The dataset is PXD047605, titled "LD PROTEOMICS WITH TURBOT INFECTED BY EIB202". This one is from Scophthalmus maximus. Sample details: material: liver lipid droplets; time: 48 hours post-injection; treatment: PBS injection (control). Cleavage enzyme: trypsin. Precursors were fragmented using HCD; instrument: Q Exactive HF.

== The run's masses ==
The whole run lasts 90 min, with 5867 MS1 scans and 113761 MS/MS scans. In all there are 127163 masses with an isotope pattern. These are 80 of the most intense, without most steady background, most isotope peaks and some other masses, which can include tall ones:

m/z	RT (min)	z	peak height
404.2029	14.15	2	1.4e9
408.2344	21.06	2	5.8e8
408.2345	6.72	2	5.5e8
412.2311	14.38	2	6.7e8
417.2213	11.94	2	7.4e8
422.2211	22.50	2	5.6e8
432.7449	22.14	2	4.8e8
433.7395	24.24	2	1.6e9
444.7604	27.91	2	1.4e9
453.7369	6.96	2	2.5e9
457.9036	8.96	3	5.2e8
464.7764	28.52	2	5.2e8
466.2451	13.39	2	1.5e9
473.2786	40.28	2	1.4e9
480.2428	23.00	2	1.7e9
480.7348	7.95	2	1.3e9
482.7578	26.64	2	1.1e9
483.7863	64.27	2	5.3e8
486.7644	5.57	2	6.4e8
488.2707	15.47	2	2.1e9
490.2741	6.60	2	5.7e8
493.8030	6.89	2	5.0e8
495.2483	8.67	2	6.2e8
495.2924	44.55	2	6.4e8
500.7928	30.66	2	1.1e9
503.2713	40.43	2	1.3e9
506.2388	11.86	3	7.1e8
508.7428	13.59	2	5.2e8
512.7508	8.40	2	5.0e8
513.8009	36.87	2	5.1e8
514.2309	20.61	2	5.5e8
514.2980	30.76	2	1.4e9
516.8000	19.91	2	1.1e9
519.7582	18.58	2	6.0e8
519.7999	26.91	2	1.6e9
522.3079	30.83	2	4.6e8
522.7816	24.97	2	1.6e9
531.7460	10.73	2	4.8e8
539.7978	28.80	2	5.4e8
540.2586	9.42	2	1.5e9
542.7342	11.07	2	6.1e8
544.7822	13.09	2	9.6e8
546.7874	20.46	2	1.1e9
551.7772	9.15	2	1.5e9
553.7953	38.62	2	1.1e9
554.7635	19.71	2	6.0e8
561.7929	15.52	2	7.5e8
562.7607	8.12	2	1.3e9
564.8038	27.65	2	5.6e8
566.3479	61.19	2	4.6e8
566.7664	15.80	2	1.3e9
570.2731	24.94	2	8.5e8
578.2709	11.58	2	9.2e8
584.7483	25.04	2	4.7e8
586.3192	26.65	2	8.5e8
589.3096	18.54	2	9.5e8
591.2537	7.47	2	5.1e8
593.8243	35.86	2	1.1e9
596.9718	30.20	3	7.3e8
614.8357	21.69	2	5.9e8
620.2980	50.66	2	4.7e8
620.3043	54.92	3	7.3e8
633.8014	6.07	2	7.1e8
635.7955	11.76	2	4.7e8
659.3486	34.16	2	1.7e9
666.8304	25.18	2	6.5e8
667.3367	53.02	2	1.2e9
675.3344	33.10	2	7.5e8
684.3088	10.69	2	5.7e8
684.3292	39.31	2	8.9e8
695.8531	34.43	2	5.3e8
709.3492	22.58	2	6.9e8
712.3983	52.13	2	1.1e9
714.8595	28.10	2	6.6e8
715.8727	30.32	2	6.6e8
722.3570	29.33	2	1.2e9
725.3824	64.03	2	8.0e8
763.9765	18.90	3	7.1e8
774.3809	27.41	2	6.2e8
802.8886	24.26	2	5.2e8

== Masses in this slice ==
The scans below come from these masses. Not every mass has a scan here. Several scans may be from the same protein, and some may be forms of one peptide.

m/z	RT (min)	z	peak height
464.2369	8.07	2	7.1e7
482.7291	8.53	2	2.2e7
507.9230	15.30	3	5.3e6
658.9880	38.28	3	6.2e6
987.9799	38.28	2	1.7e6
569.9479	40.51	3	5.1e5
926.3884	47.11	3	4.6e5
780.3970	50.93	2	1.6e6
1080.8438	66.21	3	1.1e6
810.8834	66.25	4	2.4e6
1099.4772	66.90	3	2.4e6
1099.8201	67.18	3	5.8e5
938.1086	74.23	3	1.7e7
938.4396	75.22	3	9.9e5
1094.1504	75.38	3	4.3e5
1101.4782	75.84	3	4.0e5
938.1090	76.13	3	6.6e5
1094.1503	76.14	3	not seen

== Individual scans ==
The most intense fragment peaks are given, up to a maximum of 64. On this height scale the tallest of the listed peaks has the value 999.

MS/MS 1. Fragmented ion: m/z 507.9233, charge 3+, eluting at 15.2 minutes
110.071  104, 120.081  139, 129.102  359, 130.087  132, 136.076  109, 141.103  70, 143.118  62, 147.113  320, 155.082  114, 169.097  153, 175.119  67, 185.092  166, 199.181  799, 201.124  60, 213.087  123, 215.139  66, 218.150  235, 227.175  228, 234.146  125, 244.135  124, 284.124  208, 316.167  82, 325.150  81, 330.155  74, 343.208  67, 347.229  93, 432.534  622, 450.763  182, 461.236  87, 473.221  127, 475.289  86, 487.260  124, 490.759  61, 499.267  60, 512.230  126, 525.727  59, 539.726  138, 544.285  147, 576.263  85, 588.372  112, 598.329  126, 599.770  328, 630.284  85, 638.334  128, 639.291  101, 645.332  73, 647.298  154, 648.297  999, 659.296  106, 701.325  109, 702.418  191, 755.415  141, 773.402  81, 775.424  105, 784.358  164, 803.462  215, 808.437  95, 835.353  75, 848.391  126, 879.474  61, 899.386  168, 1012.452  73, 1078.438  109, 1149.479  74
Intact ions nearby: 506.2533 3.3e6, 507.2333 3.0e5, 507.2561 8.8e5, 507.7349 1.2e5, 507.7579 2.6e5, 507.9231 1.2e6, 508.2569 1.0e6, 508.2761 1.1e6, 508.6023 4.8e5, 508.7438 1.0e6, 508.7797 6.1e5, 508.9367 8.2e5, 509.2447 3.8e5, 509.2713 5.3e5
Peptide: ILPGEIDHADNEAK
Estimated confidence: 0.99
Alternatives: none found
Peak assignments: imm H 110.071, y1-H2O 129.102, y1-NH3 130.087, y1 147.113, internal-PG 155.082, a2 199.181, y2-NH3 201.124, y2 218.150, b2 227.175, internal-PGE 284.124, y12³⁺ 432.534, y4 461.236, y5 576.263, y11²⁺ 599.770, y12-H2O²⁺ 639.291, y6 647.298, y12²⁺ 648.297, y7 784.358, y8 899.386

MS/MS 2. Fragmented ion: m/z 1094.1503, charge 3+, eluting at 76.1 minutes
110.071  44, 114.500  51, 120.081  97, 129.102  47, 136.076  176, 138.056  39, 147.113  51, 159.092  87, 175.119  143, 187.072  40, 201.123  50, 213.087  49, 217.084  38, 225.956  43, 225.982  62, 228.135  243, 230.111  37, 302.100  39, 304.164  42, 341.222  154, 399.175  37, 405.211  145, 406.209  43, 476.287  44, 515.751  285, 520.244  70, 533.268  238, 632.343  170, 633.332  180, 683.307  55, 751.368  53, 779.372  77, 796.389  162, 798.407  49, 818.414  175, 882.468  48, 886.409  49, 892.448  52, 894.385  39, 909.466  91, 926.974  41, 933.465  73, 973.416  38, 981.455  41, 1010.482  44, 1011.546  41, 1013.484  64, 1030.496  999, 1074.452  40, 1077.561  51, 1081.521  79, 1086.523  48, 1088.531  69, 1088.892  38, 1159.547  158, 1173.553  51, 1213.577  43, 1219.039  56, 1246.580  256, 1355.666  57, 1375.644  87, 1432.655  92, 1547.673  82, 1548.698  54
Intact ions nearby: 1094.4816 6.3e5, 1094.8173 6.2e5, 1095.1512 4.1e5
Peptide: INLYEYIGDMYTQEDGESEPDWVQTER
Estimated confidence: 0.99
Alternatives: none found
Peak assignments: imm Y 136.076, imm W 159.092, y1 175.119, internal-GE 187.072, internal-PD 213.087, internal-ES 217.084, b2 228.135, internal-EDG 302.100, y2 304.164, b3 341.222, y3 405.211, y8²⁺ 515.751, internal-NLYE 520.244, y4 533.268, y5 632.343, b5 633.332, b6-NH3 779.372, b6 796.389, y6 818.414, b7-NH3 892.448, y15-NH3²⁺ 894.385, b7 909.466, y8-NH3 1013.484, y8 1030.496, b9 1081.521, y9 1159.547, y10 1246.580, b11 1375.644, y12 1432.655, y13 1547.673

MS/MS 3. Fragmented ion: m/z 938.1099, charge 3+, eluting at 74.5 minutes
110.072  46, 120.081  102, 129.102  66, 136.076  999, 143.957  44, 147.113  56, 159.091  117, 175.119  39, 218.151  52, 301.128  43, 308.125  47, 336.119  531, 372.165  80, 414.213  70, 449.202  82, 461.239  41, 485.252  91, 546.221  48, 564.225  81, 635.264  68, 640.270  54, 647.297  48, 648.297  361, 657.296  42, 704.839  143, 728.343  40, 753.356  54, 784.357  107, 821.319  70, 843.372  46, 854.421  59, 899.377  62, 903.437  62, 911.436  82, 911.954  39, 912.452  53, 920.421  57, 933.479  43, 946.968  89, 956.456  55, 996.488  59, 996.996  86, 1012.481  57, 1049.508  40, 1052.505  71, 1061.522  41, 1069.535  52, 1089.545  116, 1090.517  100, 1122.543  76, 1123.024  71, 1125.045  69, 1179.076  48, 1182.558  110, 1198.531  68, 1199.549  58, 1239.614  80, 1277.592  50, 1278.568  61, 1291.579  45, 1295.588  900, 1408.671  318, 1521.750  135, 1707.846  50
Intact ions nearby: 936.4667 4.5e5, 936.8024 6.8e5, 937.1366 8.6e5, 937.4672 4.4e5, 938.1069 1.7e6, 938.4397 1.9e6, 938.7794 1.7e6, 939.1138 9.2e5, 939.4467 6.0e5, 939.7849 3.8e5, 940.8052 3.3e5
Relative to scan 1, this peptide measures about 1290.56 Da heavier. Recurring here: that scan's y1, y2, y4, y6, y7, y8 and y12²⁺.
Peptide: DGYLDAGEVANWILPGEIDHADNEAK
Estimated confidence: 0.99
Alternatives: none found
Peak assignments: imm H 110.072, y1-H2O 129.102, imm Y 136.076, y1 147.113, imm W 159.091, y2 218.151, internal-NW 301.128, a3 308.125, b3 336.119, internal-ANW 372.165, internal-NWI 414.213, b4 449.202, y4 461.239, internal-ANWI 485.252, b5-H2O 546.221, b5 564.225, b6 635.264, y6 647.297, y12²⁺ 648.297, y13²⁺ 704.839, y7 784.357, b8 821.319, y15²⁺ 854.421, y8 899.377, y16²⁺ 911.436, y17²⁺ 946.968, y18²⁺ 996.488, y18²⁺ M+1 996.996, y9 1012.481, y19-NH3²⁺ 1052.505, y20²⁺ 1089.545, y21²⁺ 1125.045, y22²⁺ 1182.558, y11 1198.531, y12-H2O 1277.592, y12-NH3 1278.568, b12 1291.579, y12 1295.588, y13 1408.671, y14 1521.750, y15 1707.846

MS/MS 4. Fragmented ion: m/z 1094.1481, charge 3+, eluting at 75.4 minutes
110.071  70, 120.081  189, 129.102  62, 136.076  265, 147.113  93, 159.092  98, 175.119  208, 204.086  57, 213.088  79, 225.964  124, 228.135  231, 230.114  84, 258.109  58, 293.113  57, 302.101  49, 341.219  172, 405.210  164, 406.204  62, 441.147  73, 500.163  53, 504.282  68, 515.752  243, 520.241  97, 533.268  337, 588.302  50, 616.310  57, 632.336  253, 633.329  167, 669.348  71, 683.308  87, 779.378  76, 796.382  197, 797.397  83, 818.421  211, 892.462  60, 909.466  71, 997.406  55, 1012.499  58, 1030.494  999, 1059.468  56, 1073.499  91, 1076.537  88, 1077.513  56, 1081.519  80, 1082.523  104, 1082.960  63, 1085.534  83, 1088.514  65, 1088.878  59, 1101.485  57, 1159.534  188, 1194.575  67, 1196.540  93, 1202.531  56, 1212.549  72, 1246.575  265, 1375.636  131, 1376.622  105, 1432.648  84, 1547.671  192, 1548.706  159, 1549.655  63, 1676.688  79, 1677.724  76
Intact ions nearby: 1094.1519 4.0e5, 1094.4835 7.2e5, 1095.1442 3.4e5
Same precursor as scan 2. The peaks in common include scan 2's y5, y6, y8, y8²⁺, y9, y10, y12 and y13.
Peptide: INLYEYIGDMYTQEDGESEPDWVQTER
Estimated confidence: 0.99
Alternatives: none found
Peak assignments: imm Y 136.076, imm W 159.092, y1 175.119, internal-PD 213.088, b2 228.135, internal-TQ 230.114, internal-QE 258.109, internal-YE 293.113, internal-EDG 302.101, b3 341.219, y3 405.210, b4 504.282, y8²⁺ 515.752, internal-NLYE 520.241, y4 533.268, b5-NH3 616.310, y5 632.336, b5 633.329, b6 796.382, y6 818.421, b7-NH3 892.462, b7 909.466, y8-H2O 1012.499, y8 1030.494, b9 1081.519, b9 M+1 1082.523, y9 1159.534, b10 1212.549, y10 1246.575, b11 1375.636, y12 1432.648, y13 1547.671, y14 1676.688

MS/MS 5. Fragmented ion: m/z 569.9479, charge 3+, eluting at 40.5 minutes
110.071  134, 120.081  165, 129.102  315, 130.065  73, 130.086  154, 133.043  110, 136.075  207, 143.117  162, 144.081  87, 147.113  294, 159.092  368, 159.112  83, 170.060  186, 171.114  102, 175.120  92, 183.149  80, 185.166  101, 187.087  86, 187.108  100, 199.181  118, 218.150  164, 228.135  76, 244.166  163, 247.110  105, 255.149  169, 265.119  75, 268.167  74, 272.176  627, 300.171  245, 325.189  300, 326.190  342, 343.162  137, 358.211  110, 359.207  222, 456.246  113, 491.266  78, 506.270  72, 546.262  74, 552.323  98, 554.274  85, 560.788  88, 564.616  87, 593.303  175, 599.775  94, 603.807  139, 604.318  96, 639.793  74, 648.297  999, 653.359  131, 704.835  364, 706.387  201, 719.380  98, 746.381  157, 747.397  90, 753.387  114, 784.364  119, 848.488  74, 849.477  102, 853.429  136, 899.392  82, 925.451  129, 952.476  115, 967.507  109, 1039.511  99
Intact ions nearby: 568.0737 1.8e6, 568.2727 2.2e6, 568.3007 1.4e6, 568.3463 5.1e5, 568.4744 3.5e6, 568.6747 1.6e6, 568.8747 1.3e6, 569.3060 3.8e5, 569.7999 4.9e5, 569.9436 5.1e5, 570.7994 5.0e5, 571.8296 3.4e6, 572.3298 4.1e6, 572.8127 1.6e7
Relative to scan 1, this peptide measures about 186.07 Da heavier. Recurring here: that scan's y1, y2, y7, y8, y11²⁺ and y12²⁺.
Peptide: WILPGEIDHADNEAK
Estimated confidence: 0.99
Alternatives: none found
Peak assignments: imm H 110.071, y1-H2O 129.102, y1-NH3 130.086, y1 147.113, imm W 159.092, y2 218.150, internal-LPG 268.167, a2 272.176, b2 300.171, y11²⁺ 599.775, y12-NH3²⁺ 639.793, y12²⁺ 648.297, y13²⁺ 704.835, y7 784.364, y8 899.392

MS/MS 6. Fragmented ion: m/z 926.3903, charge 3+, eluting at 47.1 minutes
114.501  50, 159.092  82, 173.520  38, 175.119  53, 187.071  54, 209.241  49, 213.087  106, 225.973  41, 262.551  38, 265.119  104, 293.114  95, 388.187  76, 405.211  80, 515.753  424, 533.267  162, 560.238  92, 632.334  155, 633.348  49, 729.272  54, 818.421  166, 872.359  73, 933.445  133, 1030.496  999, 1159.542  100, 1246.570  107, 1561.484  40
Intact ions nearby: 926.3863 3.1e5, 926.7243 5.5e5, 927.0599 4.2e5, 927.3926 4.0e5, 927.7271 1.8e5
Against scan 4, this peptide measures about 503.27 Da lighter. Recurring here: scan 4's y3, y4, y5, y6, y8, y8²⁺, y9 and y10. Shifted by that mass: scan 4's b6 to 293.114 (b2 here), b11 to 872.359 (b7 here).
Peptide: EYIGDMYTQEDGESEPDWVQTER
Estimated confidence: 0.99
Alternatives: none found
Peak assignments: imm W 159.092, y1 175.119, internal-GE 187.071, internal-PD 213.087, a2 265.119, b2 293.114, b3-H2O 388.187, y3 405.211, y8²⁺ 515.753, y4 533.267, b5-H2O 560.238, y5 632.334, y6 818.421, b7 872.359, y7 933.445, y8 1030.496, y9 1159.542, y10 1246.570

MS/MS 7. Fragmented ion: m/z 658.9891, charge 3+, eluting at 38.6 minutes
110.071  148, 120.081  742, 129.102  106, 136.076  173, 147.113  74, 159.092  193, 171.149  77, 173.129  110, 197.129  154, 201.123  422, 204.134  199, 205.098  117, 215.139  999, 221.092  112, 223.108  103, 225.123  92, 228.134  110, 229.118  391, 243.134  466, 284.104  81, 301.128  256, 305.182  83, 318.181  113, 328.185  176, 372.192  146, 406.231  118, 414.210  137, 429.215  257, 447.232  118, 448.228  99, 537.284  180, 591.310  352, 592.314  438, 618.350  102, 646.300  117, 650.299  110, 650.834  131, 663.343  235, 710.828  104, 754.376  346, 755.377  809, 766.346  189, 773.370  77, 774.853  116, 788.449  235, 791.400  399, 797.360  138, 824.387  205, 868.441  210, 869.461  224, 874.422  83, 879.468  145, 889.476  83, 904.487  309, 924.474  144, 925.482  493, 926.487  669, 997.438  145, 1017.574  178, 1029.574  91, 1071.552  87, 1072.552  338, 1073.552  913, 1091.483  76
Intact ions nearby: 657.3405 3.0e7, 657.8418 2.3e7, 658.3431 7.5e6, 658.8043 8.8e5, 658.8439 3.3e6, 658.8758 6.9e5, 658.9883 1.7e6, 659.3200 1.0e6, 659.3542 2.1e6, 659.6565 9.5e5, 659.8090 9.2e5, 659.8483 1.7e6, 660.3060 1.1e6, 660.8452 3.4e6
Peptide: DLVVQETVEDIDKN[+0.9840]GDGK
Estimated confidence: 0.80
Alternatives: none found
Peak assignments: y1-H2O 129.102, y1 147.113, a2 201.123, y2 204.134, b2 229.118, b3 328.185, y12²⁺ 646.300, y13²⁺ 710.828, y14-NH3²⁺ 766.346, y14²⁺ 774.853, y15²⁺ 824.387, y10 1091.483

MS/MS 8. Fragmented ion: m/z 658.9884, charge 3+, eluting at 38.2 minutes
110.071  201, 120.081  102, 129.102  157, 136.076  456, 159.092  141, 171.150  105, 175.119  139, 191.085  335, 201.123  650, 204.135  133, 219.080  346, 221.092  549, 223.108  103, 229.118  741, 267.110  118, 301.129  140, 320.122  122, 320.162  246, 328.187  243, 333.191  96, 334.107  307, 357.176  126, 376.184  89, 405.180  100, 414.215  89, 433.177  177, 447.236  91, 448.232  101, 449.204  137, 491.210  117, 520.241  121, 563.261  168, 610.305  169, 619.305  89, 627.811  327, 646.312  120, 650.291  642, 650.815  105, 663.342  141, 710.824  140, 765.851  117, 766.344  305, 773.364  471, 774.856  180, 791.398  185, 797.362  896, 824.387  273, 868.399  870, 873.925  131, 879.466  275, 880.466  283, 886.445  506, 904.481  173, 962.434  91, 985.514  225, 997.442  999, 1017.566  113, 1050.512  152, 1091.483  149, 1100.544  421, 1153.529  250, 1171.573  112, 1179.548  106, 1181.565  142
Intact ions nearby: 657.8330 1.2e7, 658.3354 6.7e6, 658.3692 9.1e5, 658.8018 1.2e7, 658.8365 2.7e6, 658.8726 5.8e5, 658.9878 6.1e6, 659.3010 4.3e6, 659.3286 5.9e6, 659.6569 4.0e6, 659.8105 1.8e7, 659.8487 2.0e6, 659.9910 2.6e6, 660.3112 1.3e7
Peptide: DLVVQETVEDIDKN[+0.9840]GDGK
Estimated confidence: 0.99
Alternatives: none found
Peak assignments: y1-H2O 129.102, a2 201.123, y2 204.135, b2 229.118, b3 328.187, internal-VQE 357.176, y4 376.184, y5 491.210, y6 619.305, y12²⁺ 646.312, y13²⁺ 710.824, y14-H2O²⁺ 765.851, y14-NH3²⁺ 766.344, y14²⁺ 774.856, y15²⁺ 824.387, y16²⁺ 873.925, y9 962.434, y10 1091.483

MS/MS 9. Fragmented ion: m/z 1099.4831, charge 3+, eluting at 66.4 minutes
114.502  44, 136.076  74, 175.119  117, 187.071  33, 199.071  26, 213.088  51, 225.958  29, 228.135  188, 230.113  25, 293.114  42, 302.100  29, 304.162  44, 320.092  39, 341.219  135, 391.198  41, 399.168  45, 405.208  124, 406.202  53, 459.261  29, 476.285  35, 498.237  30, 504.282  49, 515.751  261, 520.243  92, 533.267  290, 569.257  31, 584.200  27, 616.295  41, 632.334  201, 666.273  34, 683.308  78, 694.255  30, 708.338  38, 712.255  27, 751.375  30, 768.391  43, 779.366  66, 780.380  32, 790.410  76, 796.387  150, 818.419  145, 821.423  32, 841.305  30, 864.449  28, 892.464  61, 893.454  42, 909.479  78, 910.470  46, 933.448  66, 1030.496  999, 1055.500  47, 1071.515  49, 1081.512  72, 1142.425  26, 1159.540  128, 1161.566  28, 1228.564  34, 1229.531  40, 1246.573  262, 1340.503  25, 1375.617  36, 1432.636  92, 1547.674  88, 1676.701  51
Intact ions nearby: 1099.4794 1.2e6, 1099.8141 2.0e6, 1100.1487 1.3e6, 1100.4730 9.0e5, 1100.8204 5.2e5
Compared with scan 2, this peptide measures about 16.00 Da heavier. The peaks in common include scan 2's y5, y6, y8, y8²⁺, y9, y10, y12 and y13.
Peptide: INLYEYIGDM[+15.9949]YTQEDGESEPDWVQTER
Estimated confidence: 0.99
Alternatives: none found
Peak assignments: imm Y 136.076, y1 175.119, internal-GE 187.071, internal-PD 213.088, b2 228.135, internal-TQ 230.113, internal-YE 293.114, internal-EDG 302.100, y2 304.162, internal-GDM[+15.9949] 320.092, b3 341.219, internal-NLY 391.198, internal-PDW 399.168, y3 405.208, a4 476.285, internal-PDWV 498.237, b4 504.282, y8²⁺ 515.751, internal-NLYE 520.243, y4 533.267, internal-LYEY 569.257, b5-NH3 616.295, y5 632.334, a6 768.391, b6-NH3 779.366, b6 796.387, y6 818.419, b7 909.479, y7 933.448, y8 1030.496, b9 1081.512, y9 1159.540, b10 1228.564, y10-NH3 1229.531, y10 1246.573, y11 1375.617, y12 1432.636, y13 1547.674, y14 1676.701

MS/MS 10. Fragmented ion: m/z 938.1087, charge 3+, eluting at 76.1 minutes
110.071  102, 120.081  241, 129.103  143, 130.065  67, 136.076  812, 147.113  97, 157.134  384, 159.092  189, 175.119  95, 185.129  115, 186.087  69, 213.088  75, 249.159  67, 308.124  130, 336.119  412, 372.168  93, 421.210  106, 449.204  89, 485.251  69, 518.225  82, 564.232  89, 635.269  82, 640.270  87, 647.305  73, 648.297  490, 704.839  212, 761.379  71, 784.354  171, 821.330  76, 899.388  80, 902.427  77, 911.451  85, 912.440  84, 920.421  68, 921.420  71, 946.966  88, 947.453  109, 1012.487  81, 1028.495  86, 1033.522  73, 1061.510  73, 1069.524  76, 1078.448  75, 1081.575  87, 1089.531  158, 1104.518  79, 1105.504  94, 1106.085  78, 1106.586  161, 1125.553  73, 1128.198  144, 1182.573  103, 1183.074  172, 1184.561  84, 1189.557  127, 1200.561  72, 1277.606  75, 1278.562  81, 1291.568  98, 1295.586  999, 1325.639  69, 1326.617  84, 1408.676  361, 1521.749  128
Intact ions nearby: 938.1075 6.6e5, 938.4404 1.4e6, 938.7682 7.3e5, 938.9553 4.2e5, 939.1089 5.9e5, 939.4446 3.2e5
The same precursor as scan 3, but 2 min later. The peaks in common include that scan's y12²⁺, y13, y13²⁺, y14, y16²⁺, y17²⁺, y20²⁺ and y22²⁺.
Peptide: DGYLDAGEVANWILPGEIDHADNEAK
Estimated confidence: 0.99
Alternatives: none found
Peak assignments: imm H 110.071, y1-H2O 129.103, imm Y 136.076, y1 147.113, imm W 159.092, internal-AN 186.087, a3 308.124, b3 336.119, internal-ANW 372.168, a4 421.210, b4 449.204, internal-ANWI 485.251, b5 564.232, b6 635.269, y6 647.305, y12²⁺ 648.297, y13²⁺ 704.839, y14²⁺ 761.379, y7 784.354, b8 821.330, y8 899.388, y16-H2O²⁺ 902.427, y16²⁺ 911.451, y17²⁺ 946.966, y9 1012.487, y20²⁺ 1089.531, y22²⁺ 1182.573, y22²⁺ M+1 1183.074, y12-NH3 1278.562, b12 1291.568, y12 1295.586, y13 1408.676, y14 1521.749

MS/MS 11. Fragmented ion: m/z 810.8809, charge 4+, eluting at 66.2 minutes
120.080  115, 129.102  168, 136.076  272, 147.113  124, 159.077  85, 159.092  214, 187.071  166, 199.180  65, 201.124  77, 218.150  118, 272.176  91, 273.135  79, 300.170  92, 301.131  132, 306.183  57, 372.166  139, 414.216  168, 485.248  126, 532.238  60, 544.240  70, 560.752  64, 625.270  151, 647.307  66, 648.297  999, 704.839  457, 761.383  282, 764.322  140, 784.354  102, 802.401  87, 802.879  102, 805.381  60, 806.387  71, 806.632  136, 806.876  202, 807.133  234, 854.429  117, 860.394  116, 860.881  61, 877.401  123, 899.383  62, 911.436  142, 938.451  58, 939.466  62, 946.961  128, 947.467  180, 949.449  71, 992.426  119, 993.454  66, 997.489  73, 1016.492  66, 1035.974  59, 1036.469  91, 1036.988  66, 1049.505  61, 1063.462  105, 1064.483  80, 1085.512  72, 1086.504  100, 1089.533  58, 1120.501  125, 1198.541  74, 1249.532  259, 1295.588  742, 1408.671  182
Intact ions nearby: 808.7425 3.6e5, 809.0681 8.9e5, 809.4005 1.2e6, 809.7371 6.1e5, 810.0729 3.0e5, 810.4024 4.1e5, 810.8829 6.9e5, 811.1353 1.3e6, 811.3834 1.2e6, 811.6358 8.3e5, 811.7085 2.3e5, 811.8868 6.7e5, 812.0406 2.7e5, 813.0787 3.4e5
Relative to scan 3, this peptide measures about 428.19 Da heavier. Shared peaks include scan 3's y12, y12²⁺, y13, y13²⁺, y15²⁺, y16²⁺, y17²⁺ and y20²⁺. Moved by the same mass: that scan's b3 to 764.322 (b7 here), b4 to 877.401 (b8 here), b5 to 992.426 (b9 here), b6 to 1063.462 (b10 here), b8 to 1249.532 (b12 here).
Peptide: DANKDGYLDAGEVANWILPGEIDHADNEAK
Estimated confidence: 0.99
Alternatives: none found
Peak assignments: y1-H2O 129.102, imm Y 136.076, y1 147.113, a2 159.077, imm W 159.092, b2 187.071, y2-NH3 201.124, y2 218.150, internal-WI-CO 272.176, internal-WI 300.170, b6²⁺ 301.131, internal-ANW 372.166, internal-NWI 414.216, internal-ANWI 485.248, b10²⁺ 532.238, b5 544.240, b11²⁺ 560.752, b12²⁺ 625.270, y6 647.307, y12²⁺ 648.297, y13²⁺ 704.839, y14²⁺ 761.383, b7 764.322, y7 784.354, prec-H2O⁴⁺ 806.387, prec-NH3⁴⁺ 806.632, prec-NH3⁴⁺ M+1 806.876, prec-NH3⁴⁺ M+2 807.133, y15²⁺ 854.429, b16²⁺ 860.394, b8 877.401, y8 899.383, y16²⁺ 911.436, y17-NH3²⁺ 938.451, y17²⁺ 946.961, y17²⁺ M+1 947.467, b9 992.426, b10 1063.462, y20²⁺ 1089.533, b11 1120.501, y11 1198.541, b12 1249.532, y12 1295.588, y13 1408.671

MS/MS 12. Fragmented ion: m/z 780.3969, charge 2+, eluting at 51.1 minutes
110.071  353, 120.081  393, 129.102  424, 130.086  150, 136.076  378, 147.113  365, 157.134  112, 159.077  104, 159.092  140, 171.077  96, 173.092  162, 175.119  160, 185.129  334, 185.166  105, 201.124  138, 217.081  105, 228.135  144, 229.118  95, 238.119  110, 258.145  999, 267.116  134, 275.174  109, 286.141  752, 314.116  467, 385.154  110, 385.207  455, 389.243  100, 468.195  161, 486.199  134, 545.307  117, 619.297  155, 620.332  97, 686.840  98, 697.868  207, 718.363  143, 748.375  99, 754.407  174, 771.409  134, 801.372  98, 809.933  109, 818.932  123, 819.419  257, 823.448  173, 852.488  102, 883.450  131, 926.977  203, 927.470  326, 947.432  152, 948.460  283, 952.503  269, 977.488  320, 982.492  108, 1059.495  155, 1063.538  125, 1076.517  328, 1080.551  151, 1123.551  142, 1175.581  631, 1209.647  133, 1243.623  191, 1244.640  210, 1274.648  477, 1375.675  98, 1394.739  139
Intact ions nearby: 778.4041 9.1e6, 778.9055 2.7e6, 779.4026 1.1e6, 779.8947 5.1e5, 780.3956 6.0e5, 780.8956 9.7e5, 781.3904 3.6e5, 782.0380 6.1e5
Peptide: [+57.0215]-DLVVQETVEDIDK
Estimated confidence: 0.60
Alternatives: D[+57.0215]LVVQETVEDIDK [0.10]
The doubt is over which residue is modified.
Peak assignments, taking the likeliest candidate: y1-H2O 129.102, y1-NH3 130.086, y1 147.113, a2 258.145, b2 286.141, b3 385.207, y5 619.297, y6 718.363, y7 819.419, y8 948.460, y9-NH3 1059.495, y9 1076.517, y10 1175.581, y11 1274.648

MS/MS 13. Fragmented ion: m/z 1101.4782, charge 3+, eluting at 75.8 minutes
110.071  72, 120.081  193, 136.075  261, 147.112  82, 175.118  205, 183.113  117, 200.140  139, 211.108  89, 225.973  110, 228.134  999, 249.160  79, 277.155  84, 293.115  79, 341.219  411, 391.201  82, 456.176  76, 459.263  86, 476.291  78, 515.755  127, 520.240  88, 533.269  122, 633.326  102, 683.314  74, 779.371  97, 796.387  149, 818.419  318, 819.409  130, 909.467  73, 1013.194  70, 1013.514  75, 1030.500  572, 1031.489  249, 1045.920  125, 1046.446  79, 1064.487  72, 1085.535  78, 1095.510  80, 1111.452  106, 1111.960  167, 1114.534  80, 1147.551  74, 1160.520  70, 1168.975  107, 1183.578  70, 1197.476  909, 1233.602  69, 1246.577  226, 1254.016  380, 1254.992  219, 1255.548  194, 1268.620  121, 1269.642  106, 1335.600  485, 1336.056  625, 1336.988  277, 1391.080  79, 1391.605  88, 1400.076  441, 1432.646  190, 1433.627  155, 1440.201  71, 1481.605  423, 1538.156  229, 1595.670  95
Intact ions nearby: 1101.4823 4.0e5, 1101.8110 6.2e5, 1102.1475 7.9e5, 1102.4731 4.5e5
Relative to scan 2, this peptide measures about 21.98 Da heavier. Shared peaks include that scan's b7, y1, y4, y6, y8, y8²⁺, y10 and y12.
Peptide: INLYEYIGDMYTQEDGESEPDWVQTER + a sodium ion in place of a proton (+21.982 Da) (site open)
Estimated confidence: 0.90
Alternatives: none found
Peak assignments: imm Y 136.075, y1 175.118, a2 200.140, b2-NH3 211.108, b2 228.134, internal-LY-CO 249.160, internal-LY 277.155, internal-YE 293.115, b3 341.219, internal-NLY 391.201, internal-YEY 456.176, y8²⁺ 515.755, internal-NLYE 520.240, y4 533.269, b5 633.326, b6-NH3 779.371, b6 796.387, y6 818.419, b7 909.467, y8 1030.500, y17²⁺ 1045.920, b9-NH3 1064.487, y18²⁺ 1111.452, y18²⁺ M+1 1111.960, y19²⁺ 1168.975, y20²⁺ 1197.476, y10 1246.577, y21²⁺ 1254.016, y23-H2O²⁺ 1391.080, y23²⁺ 1400.076, y12 1432.646, y24²⁺ 1481.605, y25²⁺ 1538.156

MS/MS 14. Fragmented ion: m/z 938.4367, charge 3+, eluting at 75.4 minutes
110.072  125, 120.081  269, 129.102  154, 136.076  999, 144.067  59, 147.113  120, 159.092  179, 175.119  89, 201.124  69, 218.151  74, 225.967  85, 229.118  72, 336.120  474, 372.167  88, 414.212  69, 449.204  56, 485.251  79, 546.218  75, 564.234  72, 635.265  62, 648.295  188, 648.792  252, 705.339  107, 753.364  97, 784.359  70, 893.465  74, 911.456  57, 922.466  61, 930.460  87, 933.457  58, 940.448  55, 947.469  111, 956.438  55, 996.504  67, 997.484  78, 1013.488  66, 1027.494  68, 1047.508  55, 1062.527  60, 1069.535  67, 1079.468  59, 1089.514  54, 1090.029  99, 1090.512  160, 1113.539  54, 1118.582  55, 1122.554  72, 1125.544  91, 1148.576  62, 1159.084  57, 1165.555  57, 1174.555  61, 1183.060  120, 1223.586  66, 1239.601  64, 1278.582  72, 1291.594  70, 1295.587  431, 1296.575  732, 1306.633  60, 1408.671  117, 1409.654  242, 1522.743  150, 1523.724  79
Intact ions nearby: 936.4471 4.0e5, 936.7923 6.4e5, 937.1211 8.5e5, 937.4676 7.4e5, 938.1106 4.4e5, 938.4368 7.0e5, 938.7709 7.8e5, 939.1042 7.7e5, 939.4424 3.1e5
Relative to scan 3, the neutral mass is about 0.98 Da heavier. Shared peaks include that scan's b3, b4, b5, b6, y1 and y2. Moved by the same mass, divided by the ion's charge: scan 3's y12 to 1296.575, y12²⁺ to 648.792, y13 to 1409.654, y13²⁺ to 705.339, y14 to 1522.743.
Peptide: DGYLDAGEVANWILPGEIDHADN[+0.9840]EAK
Estimated confidence: 0.70
Alternatives: none found
Peak assignments: imm H 110.072, y1-H2O 129.102, imm Y 136.076, y1 147.113, imm W 159.092, y2-NH3 201.124, y2 218.151, internal-LD 229.118, b3 336.120, internal-ANW 372.167, internal-NWI 414.212, b4 449.204, internal-ANWI 485.251, b5-H2O 546.218, b5 564.234, b6 635.265, y6 648.295, y12²⁺ 648.792, y13²⁺ 705.339, y14-NH3²⁺ 753.364, y17²⁺ 947.469, y20²⁺ 1090.029, y21²⁺ 1125.544, y22-NH3²⁺ 1174.555, y22²⁺ 1183.060, y23²⁺ 1239.601, y12-H2O 1278.582, y12 1296.575, y13 1409.654, y14 1522.743

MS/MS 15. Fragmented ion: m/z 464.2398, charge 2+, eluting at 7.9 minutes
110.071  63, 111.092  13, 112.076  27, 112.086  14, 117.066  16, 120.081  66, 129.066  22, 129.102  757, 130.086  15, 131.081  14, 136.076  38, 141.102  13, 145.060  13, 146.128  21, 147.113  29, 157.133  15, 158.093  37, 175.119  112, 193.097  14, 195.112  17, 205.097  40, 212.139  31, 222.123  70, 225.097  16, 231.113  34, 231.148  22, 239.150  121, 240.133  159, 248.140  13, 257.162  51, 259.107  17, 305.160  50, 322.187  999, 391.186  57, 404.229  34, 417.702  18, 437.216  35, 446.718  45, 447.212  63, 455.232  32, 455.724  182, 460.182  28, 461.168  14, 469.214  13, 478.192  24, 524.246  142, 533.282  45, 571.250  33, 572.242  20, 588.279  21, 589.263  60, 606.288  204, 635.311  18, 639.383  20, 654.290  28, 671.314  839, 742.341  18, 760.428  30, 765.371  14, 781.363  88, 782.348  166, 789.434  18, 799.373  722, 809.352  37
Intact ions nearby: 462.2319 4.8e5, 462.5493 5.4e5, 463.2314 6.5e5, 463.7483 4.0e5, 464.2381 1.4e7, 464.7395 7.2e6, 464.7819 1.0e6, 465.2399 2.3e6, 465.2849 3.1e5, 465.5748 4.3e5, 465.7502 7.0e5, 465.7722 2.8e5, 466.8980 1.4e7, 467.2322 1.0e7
Peptide: KQFSDFR
Estimated confidence: 0.99
Alternatives: none found
Peak assignments: imm R-NH3 112.086, imm F 120.081, y1-NH3 158.093, y1 175.119, b2-H2O 239.150, b2-NH3 240.133, b2 257.162, y2-NH3 305.160, y2 322.187, y6-H2O²⁺ 391.186, b3 404.229, y3 437.216, prec-H2O²⁺ 455.232, prec-NH3²⁺ 455.724, internal-QFSD 478.192, y4 524.246, b5-H2O 588.279, b5-NH3 589.263, b5 606.288, y5-NH3 654.290, y5 671.314, y6-H2O 781.363, y6-NH3 782.348, y6 799.373

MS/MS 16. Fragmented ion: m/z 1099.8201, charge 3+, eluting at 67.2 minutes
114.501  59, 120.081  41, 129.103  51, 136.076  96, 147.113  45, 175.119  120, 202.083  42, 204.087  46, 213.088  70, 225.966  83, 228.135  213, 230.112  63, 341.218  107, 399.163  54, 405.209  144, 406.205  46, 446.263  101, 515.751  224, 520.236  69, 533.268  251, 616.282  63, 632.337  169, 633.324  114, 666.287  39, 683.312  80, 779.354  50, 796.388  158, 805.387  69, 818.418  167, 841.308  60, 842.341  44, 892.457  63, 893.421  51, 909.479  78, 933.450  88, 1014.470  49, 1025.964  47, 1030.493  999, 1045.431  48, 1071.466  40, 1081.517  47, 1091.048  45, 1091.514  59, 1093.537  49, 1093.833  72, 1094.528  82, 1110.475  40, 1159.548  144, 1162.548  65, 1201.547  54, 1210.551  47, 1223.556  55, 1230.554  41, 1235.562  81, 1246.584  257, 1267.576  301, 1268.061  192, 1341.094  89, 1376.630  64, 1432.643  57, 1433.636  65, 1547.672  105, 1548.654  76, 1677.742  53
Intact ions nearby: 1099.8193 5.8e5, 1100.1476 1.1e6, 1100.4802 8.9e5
Peptide: INLYEYIGDM[+15.9949]YTQEDGESEPDWVQTER picked at isotope +1
Estimated confidence: 0.98
Alternatives: none found
Peak assignments: imm Y 136.076, y1 175.119, internal-PD 213.088, b2 228.135, internal-TQ 230.112, b3 341.218, y3 405.209, y8²⁺ 515.751, y4 533.268, y5 632.337, b5 633.324, b6-NH3 779.354, b6 796.388, y6 818.418, b7-NH3 892.457, b7 909.479, y7 933.450, y8 1030.493, b9 1081.517, y9 1159.548, b10-H2O 1210.551, y10 1246.584, y12 1432.643, y12 M+1 1433.636, y13 1547.672

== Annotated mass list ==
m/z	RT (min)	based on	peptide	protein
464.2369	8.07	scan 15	KQFSDFR	EF-hand domain-containing protein (A0A6A4SG01)
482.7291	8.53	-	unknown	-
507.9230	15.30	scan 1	ILPGEIDHADNEAK	EF-hand domain-containing protein (A0A6A4SG01)
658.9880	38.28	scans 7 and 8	DLVVQETVEDIDKN[+0.9840]GDGK	EF-hand domain-containing protein (A0A6A4SG01)
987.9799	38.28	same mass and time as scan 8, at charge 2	DLVVQETVEDIDKN[+0.9840]GDGK	EF-hand domain-containing protein (A0A6A4SG01)
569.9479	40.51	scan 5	WILPGEIDHADNEAK	EF-hand domain-containing protein (A0A6A4SG01)
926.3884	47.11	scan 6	EYIGDMYTQEDGESEPDWVQTER	EF-hand domain-containing protein (A0A6A4SG01)
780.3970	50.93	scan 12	[+57.0215]-DLVVQETVEDIDK (uncertain)	EF-hand domain-containing protein (A0A6A4SG01), if the peptide is right
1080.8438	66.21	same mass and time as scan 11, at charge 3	DANKDGYLDAGEVANWILPGEIDHADNEAK	EF-hand domain-containing protein (A0A6A4SG01)
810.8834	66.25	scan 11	DANKDGYLDAGEVANWILPGEIDHADNEAK	EF-hand domain-containing protein (A0A6A4SG01)
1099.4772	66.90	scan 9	INLYEYIGDM[+15.9949]YTQEDGESEPDWVQTER	EF-hand domain-containing protein (A0A6A4SG01)
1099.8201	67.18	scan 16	INLYEYIGDM[+15.9949]YTQEDGESEPDWVQTER picked at isotope +1	EF-hand domain-containing protein (A0A6A4SG01)
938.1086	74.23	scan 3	DGYLDAGEVANWILPGEIDHADNEAK	EF-hand domain-containing protein (A0A6A4SG01)
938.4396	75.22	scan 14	DGYLDAGEVANWILPGEIDHADN[+0.9840]EAK (uncertain)	EF-hand domain-containing protein (A0A6A4SG01), if the peptide is right
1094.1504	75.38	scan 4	INLYEYIGDMYTQEDGESEPDWVQTER	EF-hand domain-containing protein (A0A6A4SG01)
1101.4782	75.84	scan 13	INLYEYIGDMYTQEDGESEPDWVQTER, carrying a sodium ion in place of a proton (+21.982 Da) at an undetermined site	EF-hand domain-containing protein (A0A6A4SG01)
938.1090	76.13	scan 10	DGYLDAGEVANWILPGEIDHADNEAK	EF-hand domain-containing protein (A0A6A4SG01)
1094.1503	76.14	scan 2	INLYEYIGDMYTQEDGESEPDWVQTER	EF-hand domain-containing protein (A0A6A4SG01)

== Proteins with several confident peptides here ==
- Scans 1, 2, 3, 4, 5, 6, 8, 9, 10, 11, 13, 15 and 16: 8 peptides of EF-hand domain-containing protein (F2P81_014477, A0A6A4SG01). These scans cover residues 326-407 of its 452 residues. Scans 7, 12 and 14 may belong here too.